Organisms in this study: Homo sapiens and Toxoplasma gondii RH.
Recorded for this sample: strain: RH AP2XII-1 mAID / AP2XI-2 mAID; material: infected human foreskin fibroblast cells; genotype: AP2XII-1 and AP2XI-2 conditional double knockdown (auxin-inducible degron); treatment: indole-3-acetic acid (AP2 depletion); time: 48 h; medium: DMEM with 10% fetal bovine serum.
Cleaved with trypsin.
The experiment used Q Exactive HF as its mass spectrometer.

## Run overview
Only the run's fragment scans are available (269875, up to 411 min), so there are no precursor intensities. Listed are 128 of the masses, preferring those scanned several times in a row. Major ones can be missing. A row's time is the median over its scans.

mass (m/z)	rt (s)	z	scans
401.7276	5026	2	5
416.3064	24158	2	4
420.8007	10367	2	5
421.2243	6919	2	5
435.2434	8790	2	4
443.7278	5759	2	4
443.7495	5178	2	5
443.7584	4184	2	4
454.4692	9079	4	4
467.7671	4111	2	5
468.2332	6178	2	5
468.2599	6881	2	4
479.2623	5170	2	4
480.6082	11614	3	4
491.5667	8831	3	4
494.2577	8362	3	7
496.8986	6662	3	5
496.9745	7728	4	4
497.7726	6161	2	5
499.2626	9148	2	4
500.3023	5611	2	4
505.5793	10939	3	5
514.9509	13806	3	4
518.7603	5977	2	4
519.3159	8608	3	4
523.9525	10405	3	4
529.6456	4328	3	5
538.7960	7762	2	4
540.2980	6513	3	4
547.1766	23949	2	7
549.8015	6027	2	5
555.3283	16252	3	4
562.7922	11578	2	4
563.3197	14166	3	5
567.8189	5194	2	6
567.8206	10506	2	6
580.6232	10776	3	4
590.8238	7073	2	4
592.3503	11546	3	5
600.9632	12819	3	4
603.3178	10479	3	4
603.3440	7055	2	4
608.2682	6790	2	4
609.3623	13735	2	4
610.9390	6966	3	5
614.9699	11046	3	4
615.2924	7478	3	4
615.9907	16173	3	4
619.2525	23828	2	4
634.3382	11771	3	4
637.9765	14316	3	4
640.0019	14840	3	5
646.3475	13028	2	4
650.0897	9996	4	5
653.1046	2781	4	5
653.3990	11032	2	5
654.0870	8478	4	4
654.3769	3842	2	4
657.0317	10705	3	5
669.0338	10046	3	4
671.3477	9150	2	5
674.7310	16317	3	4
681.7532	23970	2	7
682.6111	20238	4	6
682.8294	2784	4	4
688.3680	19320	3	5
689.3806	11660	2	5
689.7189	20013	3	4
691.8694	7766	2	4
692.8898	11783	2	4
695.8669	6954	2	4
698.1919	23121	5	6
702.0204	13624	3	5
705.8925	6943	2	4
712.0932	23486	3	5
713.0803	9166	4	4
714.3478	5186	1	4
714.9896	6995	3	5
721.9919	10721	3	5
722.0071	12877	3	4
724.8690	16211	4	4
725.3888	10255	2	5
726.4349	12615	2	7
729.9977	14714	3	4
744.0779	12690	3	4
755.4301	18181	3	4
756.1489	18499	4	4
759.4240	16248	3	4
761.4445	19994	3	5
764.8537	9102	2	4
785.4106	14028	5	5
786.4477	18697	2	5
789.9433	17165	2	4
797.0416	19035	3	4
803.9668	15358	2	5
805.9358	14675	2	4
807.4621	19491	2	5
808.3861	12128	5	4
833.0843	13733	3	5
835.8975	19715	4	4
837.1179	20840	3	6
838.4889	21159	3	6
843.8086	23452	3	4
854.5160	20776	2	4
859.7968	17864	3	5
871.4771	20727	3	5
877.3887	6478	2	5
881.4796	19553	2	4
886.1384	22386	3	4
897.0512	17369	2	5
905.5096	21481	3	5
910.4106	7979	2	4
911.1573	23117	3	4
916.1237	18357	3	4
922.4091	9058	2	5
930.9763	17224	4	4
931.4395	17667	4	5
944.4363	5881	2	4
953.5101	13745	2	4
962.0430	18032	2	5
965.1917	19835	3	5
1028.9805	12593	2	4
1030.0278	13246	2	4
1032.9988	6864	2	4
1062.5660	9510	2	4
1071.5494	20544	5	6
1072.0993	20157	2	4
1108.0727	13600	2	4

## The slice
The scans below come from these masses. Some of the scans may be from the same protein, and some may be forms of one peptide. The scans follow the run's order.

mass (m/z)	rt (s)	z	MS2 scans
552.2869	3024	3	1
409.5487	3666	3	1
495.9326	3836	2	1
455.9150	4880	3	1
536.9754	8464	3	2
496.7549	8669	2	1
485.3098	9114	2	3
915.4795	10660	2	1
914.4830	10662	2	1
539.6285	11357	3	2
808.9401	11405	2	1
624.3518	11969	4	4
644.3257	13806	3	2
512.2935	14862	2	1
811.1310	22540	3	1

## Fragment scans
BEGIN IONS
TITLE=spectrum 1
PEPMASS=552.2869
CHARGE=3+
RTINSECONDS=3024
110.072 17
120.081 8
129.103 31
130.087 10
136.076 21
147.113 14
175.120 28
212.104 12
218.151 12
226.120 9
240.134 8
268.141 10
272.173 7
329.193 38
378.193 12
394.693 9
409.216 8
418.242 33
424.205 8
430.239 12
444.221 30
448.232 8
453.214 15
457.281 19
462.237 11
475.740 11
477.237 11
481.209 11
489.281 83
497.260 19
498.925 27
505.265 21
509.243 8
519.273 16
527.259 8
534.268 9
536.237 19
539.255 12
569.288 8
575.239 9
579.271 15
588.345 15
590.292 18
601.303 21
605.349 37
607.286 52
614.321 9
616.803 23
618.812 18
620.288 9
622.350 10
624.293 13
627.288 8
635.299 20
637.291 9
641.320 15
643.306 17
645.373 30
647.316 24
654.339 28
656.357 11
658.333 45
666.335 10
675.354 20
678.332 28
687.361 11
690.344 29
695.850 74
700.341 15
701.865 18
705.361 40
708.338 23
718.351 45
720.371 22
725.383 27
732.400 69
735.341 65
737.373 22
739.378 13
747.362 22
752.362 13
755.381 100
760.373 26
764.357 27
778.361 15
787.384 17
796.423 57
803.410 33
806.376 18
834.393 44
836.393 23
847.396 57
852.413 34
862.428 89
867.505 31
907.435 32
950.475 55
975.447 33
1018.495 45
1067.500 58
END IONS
Peak labels: 175.120 y1, 329.193 y3-H2O, 418.242 y4, 489.281 y5, 588.345 y6, 624.293 y14-NH3^2, 645.373 y7, 732.400 y8, 747.362 b8-H2O, 834.393 b9-H2O, 852.413 b9, 1067.500 b12
Possible sequences:
1. VPPPEASSSASGVAAATR (90%)
Protein: Cyclin, putative (BN1205_081580, V4ZEG3, Toxoplasma gondii)

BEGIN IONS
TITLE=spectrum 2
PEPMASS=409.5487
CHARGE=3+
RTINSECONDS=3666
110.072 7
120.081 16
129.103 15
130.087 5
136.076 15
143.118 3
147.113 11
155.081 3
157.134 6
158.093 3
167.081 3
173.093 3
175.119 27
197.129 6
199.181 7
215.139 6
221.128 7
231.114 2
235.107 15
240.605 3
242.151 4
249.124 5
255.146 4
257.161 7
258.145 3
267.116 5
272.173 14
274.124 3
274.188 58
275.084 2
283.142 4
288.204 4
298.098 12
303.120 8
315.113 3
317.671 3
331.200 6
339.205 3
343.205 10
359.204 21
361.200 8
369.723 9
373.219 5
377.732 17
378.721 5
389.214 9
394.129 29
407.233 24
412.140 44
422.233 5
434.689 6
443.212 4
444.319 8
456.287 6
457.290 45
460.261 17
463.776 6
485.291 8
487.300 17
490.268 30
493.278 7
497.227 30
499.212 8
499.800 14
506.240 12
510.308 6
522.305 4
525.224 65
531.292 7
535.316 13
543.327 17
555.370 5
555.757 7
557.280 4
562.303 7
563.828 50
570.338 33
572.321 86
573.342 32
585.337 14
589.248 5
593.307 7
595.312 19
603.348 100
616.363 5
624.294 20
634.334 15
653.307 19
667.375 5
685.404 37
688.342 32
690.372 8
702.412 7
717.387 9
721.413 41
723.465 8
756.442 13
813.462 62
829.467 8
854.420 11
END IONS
Peak labels: 110.072 imm(H), 158.093 y1-NH3, 175.119 y1, 257.161 y2-NH3, 274.188 y2, 298.098 b2, 389.214 y3, 394.129 b3-H2O, 412.140 b3, 490.268 y4, 497.227 a4, 525.224 b4, 585.337 y5-H2O, 603.348 y5, 624.294 b5, 702.412 y6
Possible sequences:
1. HC(cam)NLVLTDVR (99%)
Protein: Small nuclear ribonucleoprotein Sm D2 (BN1205_018120, A0A0F7UZ26, Toxoplasma gondii)

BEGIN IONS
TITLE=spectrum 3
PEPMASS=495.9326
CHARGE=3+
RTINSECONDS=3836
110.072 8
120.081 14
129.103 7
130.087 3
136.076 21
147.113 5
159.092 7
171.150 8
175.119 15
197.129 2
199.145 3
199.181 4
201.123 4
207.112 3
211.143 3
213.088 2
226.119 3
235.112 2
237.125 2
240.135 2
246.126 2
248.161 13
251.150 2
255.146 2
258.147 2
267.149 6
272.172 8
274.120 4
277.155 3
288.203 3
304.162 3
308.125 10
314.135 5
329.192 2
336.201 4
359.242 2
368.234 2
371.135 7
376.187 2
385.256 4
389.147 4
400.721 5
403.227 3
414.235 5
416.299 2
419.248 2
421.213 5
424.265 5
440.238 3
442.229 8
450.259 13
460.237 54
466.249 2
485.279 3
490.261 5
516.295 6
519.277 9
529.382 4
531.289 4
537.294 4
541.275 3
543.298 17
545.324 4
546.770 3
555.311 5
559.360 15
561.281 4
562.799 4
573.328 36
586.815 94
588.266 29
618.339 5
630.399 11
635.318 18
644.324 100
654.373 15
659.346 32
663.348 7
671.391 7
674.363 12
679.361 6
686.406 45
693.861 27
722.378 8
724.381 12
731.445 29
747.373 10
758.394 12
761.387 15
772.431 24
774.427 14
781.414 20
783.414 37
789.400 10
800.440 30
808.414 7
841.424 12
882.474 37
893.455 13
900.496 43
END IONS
Peak labels: 159.092 imm(W), 171.150 a2, 175.119 y1, 199.145 b2, 255.146 y2-NH3, 272.172 y2, 336.201 y6^2, 371.135 internal DSW-H2O, 389.147 internal DSW, 400.721 y7^2, 450.259 y8^2, 490.261 p-NH3^3, 543.298 y9^2, 586.815 y10^2, 635.318 y11-H2O^2, 644.324 y11^2, 654.373 y6-NH3, 671.391 y6, 693.861 y12^2, 783.414 y7-NH3, 800.440 y7, 882.474 y8-NH3
Possible sequences:
1. VVDSWVESGVRPR (99%)
Protein: Autophagocytosis associated protein, putative (BN1205_061200, B9Q737, Toxoplasma gondii)

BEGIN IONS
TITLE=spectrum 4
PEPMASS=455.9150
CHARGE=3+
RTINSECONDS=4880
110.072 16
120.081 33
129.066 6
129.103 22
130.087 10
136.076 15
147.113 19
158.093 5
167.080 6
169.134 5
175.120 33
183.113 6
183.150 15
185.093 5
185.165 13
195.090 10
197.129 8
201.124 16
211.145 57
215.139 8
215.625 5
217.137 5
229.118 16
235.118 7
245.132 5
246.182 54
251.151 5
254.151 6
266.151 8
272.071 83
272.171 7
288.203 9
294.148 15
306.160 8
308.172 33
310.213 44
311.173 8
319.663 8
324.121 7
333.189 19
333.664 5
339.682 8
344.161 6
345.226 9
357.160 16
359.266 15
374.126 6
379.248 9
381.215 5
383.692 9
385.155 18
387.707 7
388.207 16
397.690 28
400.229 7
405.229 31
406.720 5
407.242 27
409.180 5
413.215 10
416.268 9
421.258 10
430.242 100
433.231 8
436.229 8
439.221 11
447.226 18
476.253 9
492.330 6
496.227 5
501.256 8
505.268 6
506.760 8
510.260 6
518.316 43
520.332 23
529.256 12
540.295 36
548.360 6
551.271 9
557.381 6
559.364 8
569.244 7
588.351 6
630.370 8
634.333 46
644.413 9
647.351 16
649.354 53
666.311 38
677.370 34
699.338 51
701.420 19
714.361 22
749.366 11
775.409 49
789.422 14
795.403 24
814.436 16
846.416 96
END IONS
Peak labels: 110.072 imm(H), 120.081 imm(F), 158.093 y1-NH3, 175.120 y1, 185.165 a2, 215.625 y4^2, 308.172 internal IGH, 333.189 y3, 379.248 a4, 407.242 b4, 413.215 y4-NH3, 421.258 internal IGHI, 430.242 y4, 634.333 y6, 749.366 y7, 789.422 b8, 846.416 y8
Possible sequences:
1. VIGHIPDGFPSAR (99%)
Protein: STAS domain-containing protein (TGVEG_313020, A0A125YUY9, Toxoplasma gondii)

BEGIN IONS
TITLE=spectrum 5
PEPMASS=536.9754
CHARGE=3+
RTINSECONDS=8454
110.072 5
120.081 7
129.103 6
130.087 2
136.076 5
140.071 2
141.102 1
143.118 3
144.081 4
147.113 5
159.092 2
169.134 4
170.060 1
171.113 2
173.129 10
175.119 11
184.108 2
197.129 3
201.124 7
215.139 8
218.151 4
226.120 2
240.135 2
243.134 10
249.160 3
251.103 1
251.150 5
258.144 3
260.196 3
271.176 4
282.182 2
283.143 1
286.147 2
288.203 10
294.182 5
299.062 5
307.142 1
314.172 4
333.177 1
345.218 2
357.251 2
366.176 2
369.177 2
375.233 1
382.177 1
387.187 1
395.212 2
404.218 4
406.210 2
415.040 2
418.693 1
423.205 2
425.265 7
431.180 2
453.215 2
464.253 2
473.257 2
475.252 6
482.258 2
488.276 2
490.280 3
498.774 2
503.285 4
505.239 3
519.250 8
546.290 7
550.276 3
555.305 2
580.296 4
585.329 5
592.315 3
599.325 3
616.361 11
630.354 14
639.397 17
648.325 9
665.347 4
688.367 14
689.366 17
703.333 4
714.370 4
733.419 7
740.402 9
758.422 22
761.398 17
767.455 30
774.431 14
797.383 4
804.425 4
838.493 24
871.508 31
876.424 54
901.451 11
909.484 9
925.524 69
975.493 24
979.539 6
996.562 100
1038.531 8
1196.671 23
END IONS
Peak labels: 110.072 imm(H), 175.119 y1, 215.139 a2, 240.135 internal AVS-H2O, 243.134 b2, 258.144 internal AVS, 314.172 b3, 387.187 internal EAVS, 425.265 y3, 482.258 b5-H2O, 639.397 y5, 767.455 y6, 838.493 y7, 925.524 y8, 979.539 y9-NH3, 996.562 y9, 1196.671 y11
Possible sequences:
1. LEAVSIASAQTILHR (95%)
Protein: Cyclin, putative (BN1205_081580, V4ZEG3, Toxoplasma gondii)

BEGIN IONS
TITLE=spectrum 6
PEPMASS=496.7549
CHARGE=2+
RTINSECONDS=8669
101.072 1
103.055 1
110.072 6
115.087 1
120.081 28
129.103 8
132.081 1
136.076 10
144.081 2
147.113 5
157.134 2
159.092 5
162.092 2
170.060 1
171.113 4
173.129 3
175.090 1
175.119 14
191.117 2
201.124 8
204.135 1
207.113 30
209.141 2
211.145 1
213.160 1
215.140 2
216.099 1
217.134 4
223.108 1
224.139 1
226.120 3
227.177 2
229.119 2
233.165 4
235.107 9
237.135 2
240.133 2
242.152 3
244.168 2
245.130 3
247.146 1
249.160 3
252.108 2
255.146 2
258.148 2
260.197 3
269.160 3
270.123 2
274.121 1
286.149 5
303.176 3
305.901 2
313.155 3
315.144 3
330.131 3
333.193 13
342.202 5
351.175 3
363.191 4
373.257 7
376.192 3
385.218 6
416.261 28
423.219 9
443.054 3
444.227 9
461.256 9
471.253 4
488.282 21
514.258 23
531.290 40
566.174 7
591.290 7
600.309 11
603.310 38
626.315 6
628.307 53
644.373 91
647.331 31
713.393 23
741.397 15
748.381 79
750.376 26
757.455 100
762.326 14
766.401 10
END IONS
Peak labels: 101.072 imm(Q), 120.081 imm(F), 129.103 y1-H2O, 147.113 y1, 159.092 imm(W), 217.134 a2, 245.130 b2, 333.193 y2, 423.219 y6^2, 444.227 y3-NH3, 461.256 y3, 647.331 y4, 748.381 y5
Possible sequences:
1. FPTWQWK (99%)
Protein: Autophagocytosis associated protein, putative (BN1205_061200, B9Q737, Toxoplasma gondii)

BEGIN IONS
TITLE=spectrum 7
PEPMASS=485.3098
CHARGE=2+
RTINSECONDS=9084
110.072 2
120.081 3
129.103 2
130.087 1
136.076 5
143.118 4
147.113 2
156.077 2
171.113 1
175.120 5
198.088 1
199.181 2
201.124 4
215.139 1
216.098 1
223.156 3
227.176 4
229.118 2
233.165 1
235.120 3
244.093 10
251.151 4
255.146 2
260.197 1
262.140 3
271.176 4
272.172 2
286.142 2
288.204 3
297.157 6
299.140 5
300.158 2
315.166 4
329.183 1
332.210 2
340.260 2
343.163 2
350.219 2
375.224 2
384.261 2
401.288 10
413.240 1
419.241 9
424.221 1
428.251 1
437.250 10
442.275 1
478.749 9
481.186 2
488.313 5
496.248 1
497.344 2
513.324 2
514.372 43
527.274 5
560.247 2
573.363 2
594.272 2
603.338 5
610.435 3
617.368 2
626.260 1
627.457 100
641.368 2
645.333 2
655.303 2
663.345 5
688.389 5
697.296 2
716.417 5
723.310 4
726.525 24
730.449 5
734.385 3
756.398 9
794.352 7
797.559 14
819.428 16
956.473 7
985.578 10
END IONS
Peak labels: 175.120 y1, 199.181 internal IL-CO, 216.098 a3, 227.176 internal IL, 244.093 b3, 271.176 y2-NH3, 288.204 y2, 315.166 a4, 340.260 internal ILI, 343.163 b4, 384.261 y3-NH3, 401.288 y3, 497.344 y4-NH3, 514.372 y4, 610.435 y5-NH3, 627.457 y5, 726.525 y6, 797.559 y7
Possible sequences:
1. GDAVILILR (99%)
Protein: Small nuclear ribonucleoprotein Sm D2 (BN1205_018120, A0A0F7UZ26, Toxoplasma gondii)
Probable co-eluting peptide: AVDIPHMDIEALK, charge 3, m/z 484.59; its peaks: 147.113 y1, 171.113 b2, 260.197 y2, 286.142 b3, 573.363 y5, 688.389 y6, 819.428 y7

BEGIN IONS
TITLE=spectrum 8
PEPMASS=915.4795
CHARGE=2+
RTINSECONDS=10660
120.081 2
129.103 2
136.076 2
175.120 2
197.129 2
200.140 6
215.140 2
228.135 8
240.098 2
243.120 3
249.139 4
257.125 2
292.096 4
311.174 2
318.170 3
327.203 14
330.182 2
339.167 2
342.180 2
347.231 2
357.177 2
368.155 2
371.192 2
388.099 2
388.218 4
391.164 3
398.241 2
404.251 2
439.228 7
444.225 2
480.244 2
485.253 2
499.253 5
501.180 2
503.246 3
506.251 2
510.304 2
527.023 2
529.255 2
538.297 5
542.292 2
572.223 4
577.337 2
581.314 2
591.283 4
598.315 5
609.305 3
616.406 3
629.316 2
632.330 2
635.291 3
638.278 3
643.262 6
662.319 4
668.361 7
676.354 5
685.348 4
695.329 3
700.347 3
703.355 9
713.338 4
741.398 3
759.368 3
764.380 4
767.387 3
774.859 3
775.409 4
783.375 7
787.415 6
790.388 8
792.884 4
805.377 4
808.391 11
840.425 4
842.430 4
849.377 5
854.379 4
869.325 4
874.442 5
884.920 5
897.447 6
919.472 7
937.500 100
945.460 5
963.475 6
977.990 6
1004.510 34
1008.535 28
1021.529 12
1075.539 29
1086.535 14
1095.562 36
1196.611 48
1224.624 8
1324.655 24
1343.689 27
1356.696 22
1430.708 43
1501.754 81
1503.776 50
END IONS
Peak labels: 120.081 imm(F), 129.103 y1-H2O, 200.140 a2, 228.135 b2, 327.203 b3, 347.231 y3, 357.177 internal TSAP, 398.241 b4, 632.330 b6, 668.361 y6, 874.442 b9-NH3, 919.472 y9-H2O, 937.500 y9, 1008.535 y10, 1095.562 y11, 1196.611 y12, 1343.689 y13, 1430.708 y14, 1501.754 y15
Possible sequences:
1. NLVASFTSAPTASSFISK via the M+2 peak (99%)
Protein: Autophagocytosis associated protein, putative (BN1205_061200, B9Q737, Toxoplasma gondii)

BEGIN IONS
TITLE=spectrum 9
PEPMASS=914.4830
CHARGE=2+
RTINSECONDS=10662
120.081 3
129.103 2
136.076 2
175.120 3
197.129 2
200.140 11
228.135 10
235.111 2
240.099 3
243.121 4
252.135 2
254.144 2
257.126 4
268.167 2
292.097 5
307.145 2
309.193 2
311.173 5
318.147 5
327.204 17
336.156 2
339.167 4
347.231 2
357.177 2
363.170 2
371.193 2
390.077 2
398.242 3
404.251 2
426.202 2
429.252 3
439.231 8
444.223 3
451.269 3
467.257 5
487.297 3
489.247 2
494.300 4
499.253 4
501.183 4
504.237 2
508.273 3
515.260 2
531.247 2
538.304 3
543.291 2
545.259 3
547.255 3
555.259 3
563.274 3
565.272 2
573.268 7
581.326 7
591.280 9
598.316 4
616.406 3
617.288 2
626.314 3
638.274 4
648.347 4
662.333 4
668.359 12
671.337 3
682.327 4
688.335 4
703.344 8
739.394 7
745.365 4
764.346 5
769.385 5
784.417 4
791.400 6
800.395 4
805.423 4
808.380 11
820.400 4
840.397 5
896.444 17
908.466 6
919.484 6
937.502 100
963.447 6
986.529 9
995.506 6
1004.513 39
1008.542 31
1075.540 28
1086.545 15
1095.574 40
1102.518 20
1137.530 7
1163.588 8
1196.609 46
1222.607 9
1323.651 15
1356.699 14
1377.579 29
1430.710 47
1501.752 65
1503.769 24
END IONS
Peak labels: 120.081 imm(F), 129.103 y1-H2O, 200.140 a2, 228.135 b2, 235.111 internal SF, 309.193 b3-H2O, 318.147 internal SFT-H2O, 327.204 b3, 336.156 internal SFT, 347.231 y3, 357.177 internal TSAP, 398.242 b4, 467.257 b5-H2O, 494.300 y4, 581.326 y5, 591.280 internal PTASSF, 668.359 y6, 739.394 y7, 919.484 y9-H2O, 937.502 y9, 1008.542 y10, 1095.574 y11, 1196.609 y12, 1430.710 y14, 1501.752 y15
Possible sequences:
1. NLVASFTSAPTASSFISK (99%)
Protein: Autophagocytosis associated protein, putative (BN1205_061200, B9Q737, Toxoplasma gondii)

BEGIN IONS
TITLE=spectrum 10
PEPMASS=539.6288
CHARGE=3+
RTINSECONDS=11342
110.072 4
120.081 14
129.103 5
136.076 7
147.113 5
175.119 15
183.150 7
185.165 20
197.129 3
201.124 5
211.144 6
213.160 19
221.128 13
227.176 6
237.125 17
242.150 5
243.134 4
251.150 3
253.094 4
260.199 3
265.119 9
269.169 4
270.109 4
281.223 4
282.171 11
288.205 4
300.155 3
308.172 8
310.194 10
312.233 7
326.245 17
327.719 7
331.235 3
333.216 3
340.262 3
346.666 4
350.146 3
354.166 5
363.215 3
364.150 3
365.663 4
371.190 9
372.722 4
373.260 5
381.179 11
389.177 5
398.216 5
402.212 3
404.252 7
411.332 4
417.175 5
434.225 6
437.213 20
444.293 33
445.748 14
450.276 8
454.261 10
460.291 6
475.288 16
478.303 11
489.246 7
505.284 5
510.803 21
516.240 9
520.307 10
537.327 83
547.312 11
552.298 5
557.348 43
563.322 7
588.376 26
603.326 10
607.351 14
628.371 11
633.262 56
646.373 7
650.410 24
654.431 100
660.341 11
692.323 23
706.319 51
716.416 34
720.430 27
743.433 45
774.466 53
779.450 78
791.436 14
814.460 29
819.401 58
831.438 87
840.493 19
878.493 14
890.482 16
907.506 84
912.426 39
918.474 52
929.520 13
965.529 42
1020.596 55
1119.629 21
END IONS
Peak labels: 110.072 imm(H), 129.103 y1-H2O, 147.113 y1, 253.094 b2, 333.216 y3, 350.146 b3, 365.663 b7^2, 404.252 y4, 475.288 y5, 588.376 y6, 633.262 b6, 774.466 y8, 912.426 b9-H2O
Possible sequences:
1. DHPPEGPLSVLAASVK (90%)
Protein: Small nuclear ribonucleoprotein Sm D2 (BN1205_018120, A0A0F7UZ26, Toxoplasma gondii)
Probable co-eluting peptide: IVTSVGPSSAIEFALK, charge 3, m/z 540.31; its peaks: 213.160 b2, 260.199 y2, 331.235 y3, 478.303 y4, 607.351 y5, 720.430 y6, 965.529 y9

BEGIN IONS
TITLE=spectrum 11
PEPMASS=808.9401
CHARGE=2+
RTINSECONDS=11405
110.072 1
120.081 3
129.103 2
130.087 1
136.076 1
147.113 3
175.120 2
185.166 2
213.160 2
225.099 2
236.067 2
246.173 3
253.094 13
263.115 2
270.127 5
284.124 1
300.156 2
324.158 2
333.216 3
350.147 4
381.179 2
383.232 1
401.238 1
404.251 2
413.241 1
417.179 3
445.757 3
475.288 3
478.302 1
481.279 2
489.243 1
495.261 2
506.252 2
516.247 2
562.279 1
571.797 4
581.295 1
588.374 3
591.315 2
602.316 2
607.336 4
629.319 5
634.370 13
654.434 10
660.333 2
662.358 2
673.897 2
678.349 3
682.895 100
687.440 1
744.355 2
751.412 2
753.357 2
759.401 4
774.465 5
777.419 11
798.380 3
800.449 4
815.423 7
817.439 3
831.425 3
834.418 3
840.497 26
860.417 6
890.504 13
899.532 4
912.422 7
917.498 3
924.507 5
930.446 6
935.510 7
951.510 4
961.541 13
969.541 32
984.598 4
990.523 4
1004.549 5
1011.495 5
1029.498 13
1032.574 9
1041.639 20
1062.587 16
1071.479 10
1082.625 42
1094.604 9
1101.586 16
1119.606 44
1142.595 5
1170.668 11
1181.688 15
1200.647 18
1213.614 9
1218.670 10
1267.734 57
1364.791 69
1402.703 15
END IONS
Same neutral mass as scan 10, in a different charge state. Recurring here: scan 10's b2, b3, y1, y3, y4, y5, y6 and y8.
Peak labels: 110.072 imm(H), 129.103 y1-H2O, 130.087 y1-NH3, 147.113 y1, 185.166 internal VL-CO, 213.160 internal VL, 225.099 a2, 253.094 b2, 284.124 internal PEG, 324.158 internal PPE, 333.216 y3, 350.147 b3, 381.179 internal PPEG, 404.251 y4, 475.288 y5, 506.252 b10-H2O^2, 571.797 b11^2, 581.295 internal PEGPLS, 588.374 y6, 591.315 internal PPEGPL, 634.370 y13^2, 673.897 y14-H2O^2, 682.895 y14^2, 687.440 y7, 751.412 y15^2, 774.465 y8, 912.422 b9-H2O, 930.446 b9, 984.598 y10, 1011.495 b10-H2O, 1029.498 b10, 1041.639 y11, 1142.595 b11, 1170.668 y12, 1213.614 b12, 1267.734 y13, 1364.791 y14
Possible sequences:
1. DHPPEGPLSVLAASVK (99%)
Protein: Small nuclear ribonucleoprotein Sm D2 (BN1205_018120, A0A0F7UZ26, Toxoplasma gondii)
Probable co-eluting peptide: EASFVLEGEPLAVVR, charge 2, m/z 808.44; its peaks: 175.120 y1, 654.434 y6, 840.497 y8, 969.541 y9, 1082.625 y10, 1181.688 y11

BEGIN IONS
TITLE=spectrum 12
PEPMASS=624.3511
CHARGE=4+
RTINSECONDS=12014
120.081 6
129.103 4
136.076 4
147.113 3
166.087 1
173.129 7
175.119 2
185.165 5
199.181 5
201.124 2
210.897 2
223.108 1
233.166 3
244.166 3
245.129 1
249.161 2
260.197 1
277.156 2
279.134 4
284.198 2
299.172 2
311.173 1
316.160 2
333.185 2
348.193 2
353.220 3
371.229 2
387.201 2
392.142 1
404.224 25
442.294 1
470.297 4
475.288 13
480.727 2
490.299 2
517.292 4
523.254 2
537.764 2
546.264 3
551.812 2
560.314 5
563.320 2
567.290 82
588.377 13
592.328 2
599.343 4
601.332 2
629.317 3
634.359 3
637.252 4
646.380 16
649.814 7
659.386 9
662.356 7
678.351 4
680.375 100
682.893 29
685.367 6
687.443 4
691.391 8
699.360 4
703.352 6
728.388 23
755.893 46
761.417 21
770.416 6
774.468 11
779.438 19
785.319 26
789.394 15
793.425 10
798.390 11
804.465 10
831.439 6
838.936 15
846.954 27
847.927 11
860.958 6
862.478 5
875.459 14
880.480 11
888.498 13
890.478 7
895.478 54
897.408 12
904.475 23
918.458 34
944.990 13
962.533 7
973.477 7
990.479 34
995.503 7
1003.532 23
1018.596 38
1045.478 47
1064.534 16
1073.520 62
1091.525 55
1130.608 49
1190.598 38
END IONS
Compared with scan 11, this peptide measures about 877.51 Da heavier. Shared peaks include scan 11's y1, y5, y6, y7, y8, y13^2 and y14^2. Moved by the same mass: that scan's b2 to 1130.608 (b10 here).
Peak labels: 129.103 y1-H2O, 147.113 y1, 185.165 a2, 284.198 b3, 299.172 internal ALN, 475.288 y5, 588.377 y6, 634.359 y13^2, 682.893 y14^2, 687.443 y7, 755.893 b14^2, 761.417 y22^3, 774.468 y8, 860.958 b16^2, 895.478 b17-H2O^2, 904.475 b17^2, 944.990 b18-H2O^2, 1130.608 b10
Possible sequences:
1. IVALNPNRDHPPEGPLSVLAASVK (90%)
Protein: Small nuclear ribonucleoprotein Sm D2 (BN1205_018120, A0A0F7UZ26, Toxoplasma gondii)
Probable co-eluting peptide: KELVEEFDTVLYATGR, charge 3, m/z 623.99; its peaks: 175.119 y1, 371.229 b3, 404.224 y4, 470.297 b4, 567.290 y5, 599.343 b5, 680.375 y6, 728.388 b6, 779.438 y7, 990.479 b8, 1091.525 b9, 1190.598 b10

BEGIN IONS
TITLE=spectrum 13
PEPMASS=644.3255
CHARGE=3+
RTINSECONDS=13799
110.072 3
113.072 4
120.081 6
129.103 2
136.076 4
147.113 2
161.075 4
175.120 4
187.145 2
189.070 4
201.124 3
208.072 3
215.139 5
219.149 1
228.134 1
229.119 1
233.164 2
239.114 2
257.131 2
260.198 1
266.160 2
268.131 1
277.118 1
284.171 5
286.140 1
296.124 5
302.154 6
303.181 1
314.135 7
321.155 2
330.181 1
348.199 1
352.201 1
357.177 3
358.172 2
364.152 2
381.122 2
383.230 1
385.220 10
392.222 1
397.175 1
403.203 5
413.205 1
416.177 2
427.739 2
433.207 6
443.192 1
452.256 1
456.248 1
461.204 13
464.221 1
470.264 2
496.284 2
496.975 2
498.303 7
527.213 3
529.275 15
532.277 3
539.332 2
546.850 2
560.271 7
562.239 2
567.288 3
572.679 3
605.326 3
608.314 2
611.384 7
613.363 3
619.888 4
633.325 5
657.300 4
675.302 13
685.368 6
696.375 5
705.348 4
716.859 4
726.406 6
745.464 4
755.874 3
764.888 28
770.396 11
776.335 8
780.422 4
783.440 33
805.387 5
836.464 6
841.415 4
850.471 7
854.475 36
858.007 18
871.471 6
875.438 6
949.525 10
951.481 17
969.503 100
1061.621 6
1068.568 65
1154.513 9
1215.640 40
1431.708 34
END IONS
Peak labels: 110.072 imm(H), 120.081 imm(F), 129.103 y1-H2O, 147.113 y1, 161.075 a2, 187.145 internal LT-CO, 189.070 b2, 201.124 internal DL-CO, 215.139 internal LT, 229.119 internal DL, 239.114 internal TH, 266.160 y2-H2O, 268.131 internal TPS-H2O, 277.118 internal EF, 284.171 y2, 286.140 internal TPS, 296.124 internal PSE-H2O, 302.154 b3, 314.135 internal PSE, 352.201 internal LTH, 357.177 internal AGDL, 364.152 internal SEF, 385.220 y3, 392.222 y7^2, 403.203 b4, 427.739 y8^2, 433.207 internal FVDA, 461.204 internal PSEF, 498.303 y4, 560.271 internal PSEFV, 611.384 y5, 675.302 internal PSEFVD, 726.406 y6, 755.874 y14-H2O^2, 764.888 y14^2, 783.440 y7, 836.464 y8-H2O, 854.475 y8, 951.481 y9-H2O, 969.503 y9, 1068.568 y10, 1215.640 y11, 1431.708 y13
Possible sequences:
1. GMLTPSEFVDAGDLLTHK (99%)
Protein: Autophagocytosis associated protein, putative (BN1205_061200, B9Q737, Toxoplasma gondii)

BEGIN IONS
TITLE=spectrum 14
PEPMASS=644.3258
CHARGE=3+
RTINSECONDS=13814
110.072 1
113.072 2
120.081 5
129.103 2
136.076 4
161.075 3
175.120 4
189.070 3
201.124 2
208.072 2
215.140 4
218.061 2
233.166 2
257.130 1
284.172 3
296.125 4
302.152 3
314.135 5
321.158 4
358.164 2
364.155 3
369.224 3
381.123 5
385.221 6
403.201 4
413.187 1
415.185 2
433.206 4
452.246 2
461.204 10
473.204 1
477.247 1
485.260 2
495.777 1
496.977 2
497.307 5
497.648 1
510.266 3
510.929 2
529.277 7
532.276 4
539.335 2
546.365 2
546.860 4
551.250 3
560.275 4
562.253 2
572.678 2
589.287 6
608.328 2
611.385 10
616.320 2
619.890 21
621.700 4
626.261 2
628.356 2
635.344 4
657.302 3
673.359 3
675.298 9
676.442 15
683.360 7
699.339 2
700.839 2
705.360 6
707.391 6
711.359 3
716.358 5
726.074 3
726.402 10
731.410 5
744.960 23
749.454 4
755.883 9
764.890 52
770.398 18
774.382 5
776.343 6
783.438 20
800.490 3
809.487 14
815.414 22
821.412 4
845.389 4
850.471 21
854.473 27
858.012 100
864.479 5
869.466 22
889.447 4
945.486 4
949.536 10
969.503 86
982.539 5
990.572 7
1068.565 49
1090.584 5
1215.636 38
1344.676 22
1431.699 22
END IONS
Same precursor as scan 13 and at about the same time. Recurring here: that scan's y6, y7, y8, y9, y10, y11, y13 and y14^2.
Peak labels: 110.072 imm(H), 120.081 imm(F), 129.103 y1-H2O, 161.075 a2, 189.070 b2, 215.140 internal LT, 284.172 y2, 296.125 internal PSE-H2O, 302.152 b3, 314.135 internal PSE, 385.221 y3, 403.201 b4, 415.185 internal TPSE, 433.206 internal FVDA, 461.204 internal PSEF, 485.260 y9^2, 560.275 internal PSEFV, 608.328 y11^2, 611.385 y5, 675.298 internal PSEFVD, 716.358 y13^2, 726.402 y6, 755.883 y14-H2O^2, 764.890 y14^2, 783.438 y7, 815.414 y15^2, 845.389 b8-H2O, 854.473 y8, 969.503 y9, 1068.565 y10, 1215.636 y11, 1344.676 y12, 1431.699 y13
Possible sequences:
1. GMLTPSEFVDAGDLLTHK (99%)
Protein: Autophagocytosis associated protein, putative (BN1205_061200, B9Q737, Toxoplasma gondii)

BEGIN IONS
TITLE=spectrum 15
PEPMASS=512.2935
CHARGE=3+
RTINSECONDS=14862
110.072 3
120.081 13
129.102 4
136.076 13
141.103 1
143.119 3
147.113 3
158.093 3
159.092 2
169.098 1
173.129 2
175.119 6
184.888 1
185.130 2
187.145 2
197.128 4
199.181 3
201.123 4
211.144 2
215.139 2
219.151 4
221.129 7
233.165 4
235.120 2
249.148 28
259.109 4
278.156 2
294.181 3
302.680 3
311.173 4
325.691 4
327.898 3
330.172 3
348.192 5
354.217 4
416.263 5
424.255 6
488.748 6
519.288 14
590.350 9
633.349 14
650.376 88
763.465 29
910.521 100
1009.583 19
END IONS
Peak labels: 110.072 imm(H), 120.081 imm(F), 136.076 imm(Y), 158.093 y1-NH3, 175.119 y1, 187.145 internal LT-CO, 197.128 internal LT-H2O, 211.144 internal LP, 215.139 internal LT, 235.120 internal PH, 325.691 y5^2, 348.192 internal TFV, 416.263 y3, 633.349 y5-NH3, 650.376 y5, 763.465 y6, 910.521 y7, 1009.583 y8
Possible sequences:
1. YLTFVFLPHLQR via the M+1 peak (99%)
Protein: RAP domain-containing protein (TGVEG_229340, V4Z5S8, Toxoplasma gondii)

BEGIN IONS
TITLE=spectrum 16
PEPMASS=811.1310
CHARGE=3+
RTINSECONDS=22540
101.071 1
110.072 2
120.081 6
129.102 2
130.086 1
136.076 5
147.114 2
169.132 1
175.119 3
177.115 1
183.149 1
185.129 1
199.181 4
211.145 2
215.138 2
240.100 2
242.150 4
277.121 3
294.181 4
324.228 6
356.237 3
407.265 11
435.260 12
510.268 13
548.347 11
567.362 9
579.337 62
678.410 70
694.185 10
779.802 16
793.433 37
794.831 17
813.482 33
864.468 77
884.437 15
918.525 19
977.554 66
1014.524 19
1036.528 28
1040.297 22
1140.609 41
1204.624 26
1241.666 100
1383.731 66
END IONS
Peak labels: 101.071 imm(Q), 110.072 imm(H), 136.076 imm(Y), 175.119 y1, 183.149 internal PL-CO, 185.129 internal IA, 211.145 internal PL, 242.150 internal LQ, 324.228 internal PLI, 435.260 b4-H2O, 548.347 b5-H2O, 579.337 y5, 678.410 y6, 793.433 y7, 864.468 y8, 918.525 b8-NH3, 977.554 y9, 1140.609 y10, 1241.666 y11, 1383.731 y13
Possible sequences:
1. EPLILLQQIAATYLADVPHAVR (90%)
Protein: RAP domain-containing protein (TGVEG_229340, V4Z5S8, Toxoplasma gondii)

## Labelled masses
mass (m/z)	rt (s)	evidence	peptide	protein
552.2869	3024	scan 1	VPPPEASSSASGVAAATR	Cyclin, putative (V4ZEG3)
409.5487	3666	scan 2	HC(cam)NLVLTDVR	Small nuclear ribonucleoprotein Sm D2 (A0A0F7UZ26)
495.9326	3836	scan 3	VVDSWVESGVRPR	Autophagocytosis associated protein, putative (B9Q737)
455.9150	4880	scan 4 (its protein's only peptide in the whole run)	VIGHIPDGFPSAR	STAS domain-containing protein (A0A125YUY9) (rests on one peptide)
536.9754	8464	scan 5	LEAVSIASAQTILHR	Cyclin, putative (V4ZEG3)
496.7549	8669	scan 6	FPTWQWK	Autophagocytosis associated protein, putative (B9Q737)
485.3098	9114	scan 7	GDAVILILR	Small nuclear ribonucleoprotein Sm D2 (A0A0F7UZ26)
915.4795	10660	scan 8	NLVASFTSAPTASSFISK via the M+2 peak	Autophagocytosis associated protein, putative (B9Q737)
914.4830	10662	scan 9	NLVASFTSAPTASSFISK	Autophagocytosis associated protein, putative (B9Q737)
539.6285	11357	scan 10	DHPPEGPLSVLAASVK	Small nuclear ribonucleoprotein Sm D2 (A0A0F7UZ26)
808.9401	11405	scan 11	DHPPEGPLSVLAASVK	Small nuclear ribonucleoprotein Sm D2 (A0A0F7UZ26)
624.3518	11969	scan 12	IVALNPNRDHPPEGPLSVLAASVK	Small nuclear ribonucleoprotein Sm D2 (A0A0F7UZ26)
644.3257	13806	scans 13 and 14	GMLTPSEFVDAGDLLTHK	Autophagocytosis associated protein, putative (B9Q737)
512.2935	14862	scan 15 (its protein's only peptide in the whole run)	YLTFVFLPHLQR via the M+1 peak	RAP domain-containing protein (V4Z5S8) (rests on one peptide)
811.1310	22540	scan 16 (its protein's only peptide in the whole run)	EPLILLQQIAATYLADVPHAVR	RAP domain-containing protein (V4Z5S8) (rests on one peptide)

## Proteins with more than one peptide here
- Scans 1 and 5: 2 peptides of Cyclin, putative (BN1205_081580, V4ZEG3, Toxoplasma gondii). These scans cover residues 48-62 and 282-299 of its 634 residues.
- Scans 2, 7, 10, 11 and 12: 4 peptides of Small nuclear ribonucleoprotein Sm D2 (BN1205_018120, A0A0F7UZ26, Toxoplasma gondii). These scans cover residues 68-91, 116-125 and 156-164 of its 167 residues.
- Scans 3, 6, 8, 9, 13 and 14: 4 peptides of Autophagocytosis associated protein, putative (BN1205_061200, B9Q737, Toxoplasma gondii). These scans cover residues 76-118 and 347-359 of its 398 residues.
- Scans 15 and 16: 2 peptides of RAP domain-containing protein (TGVEG_229340, V4Z5S8, Toxoplasma gondii). These scans cover residues 727-738 and 1673-1694 of its 1904 residues.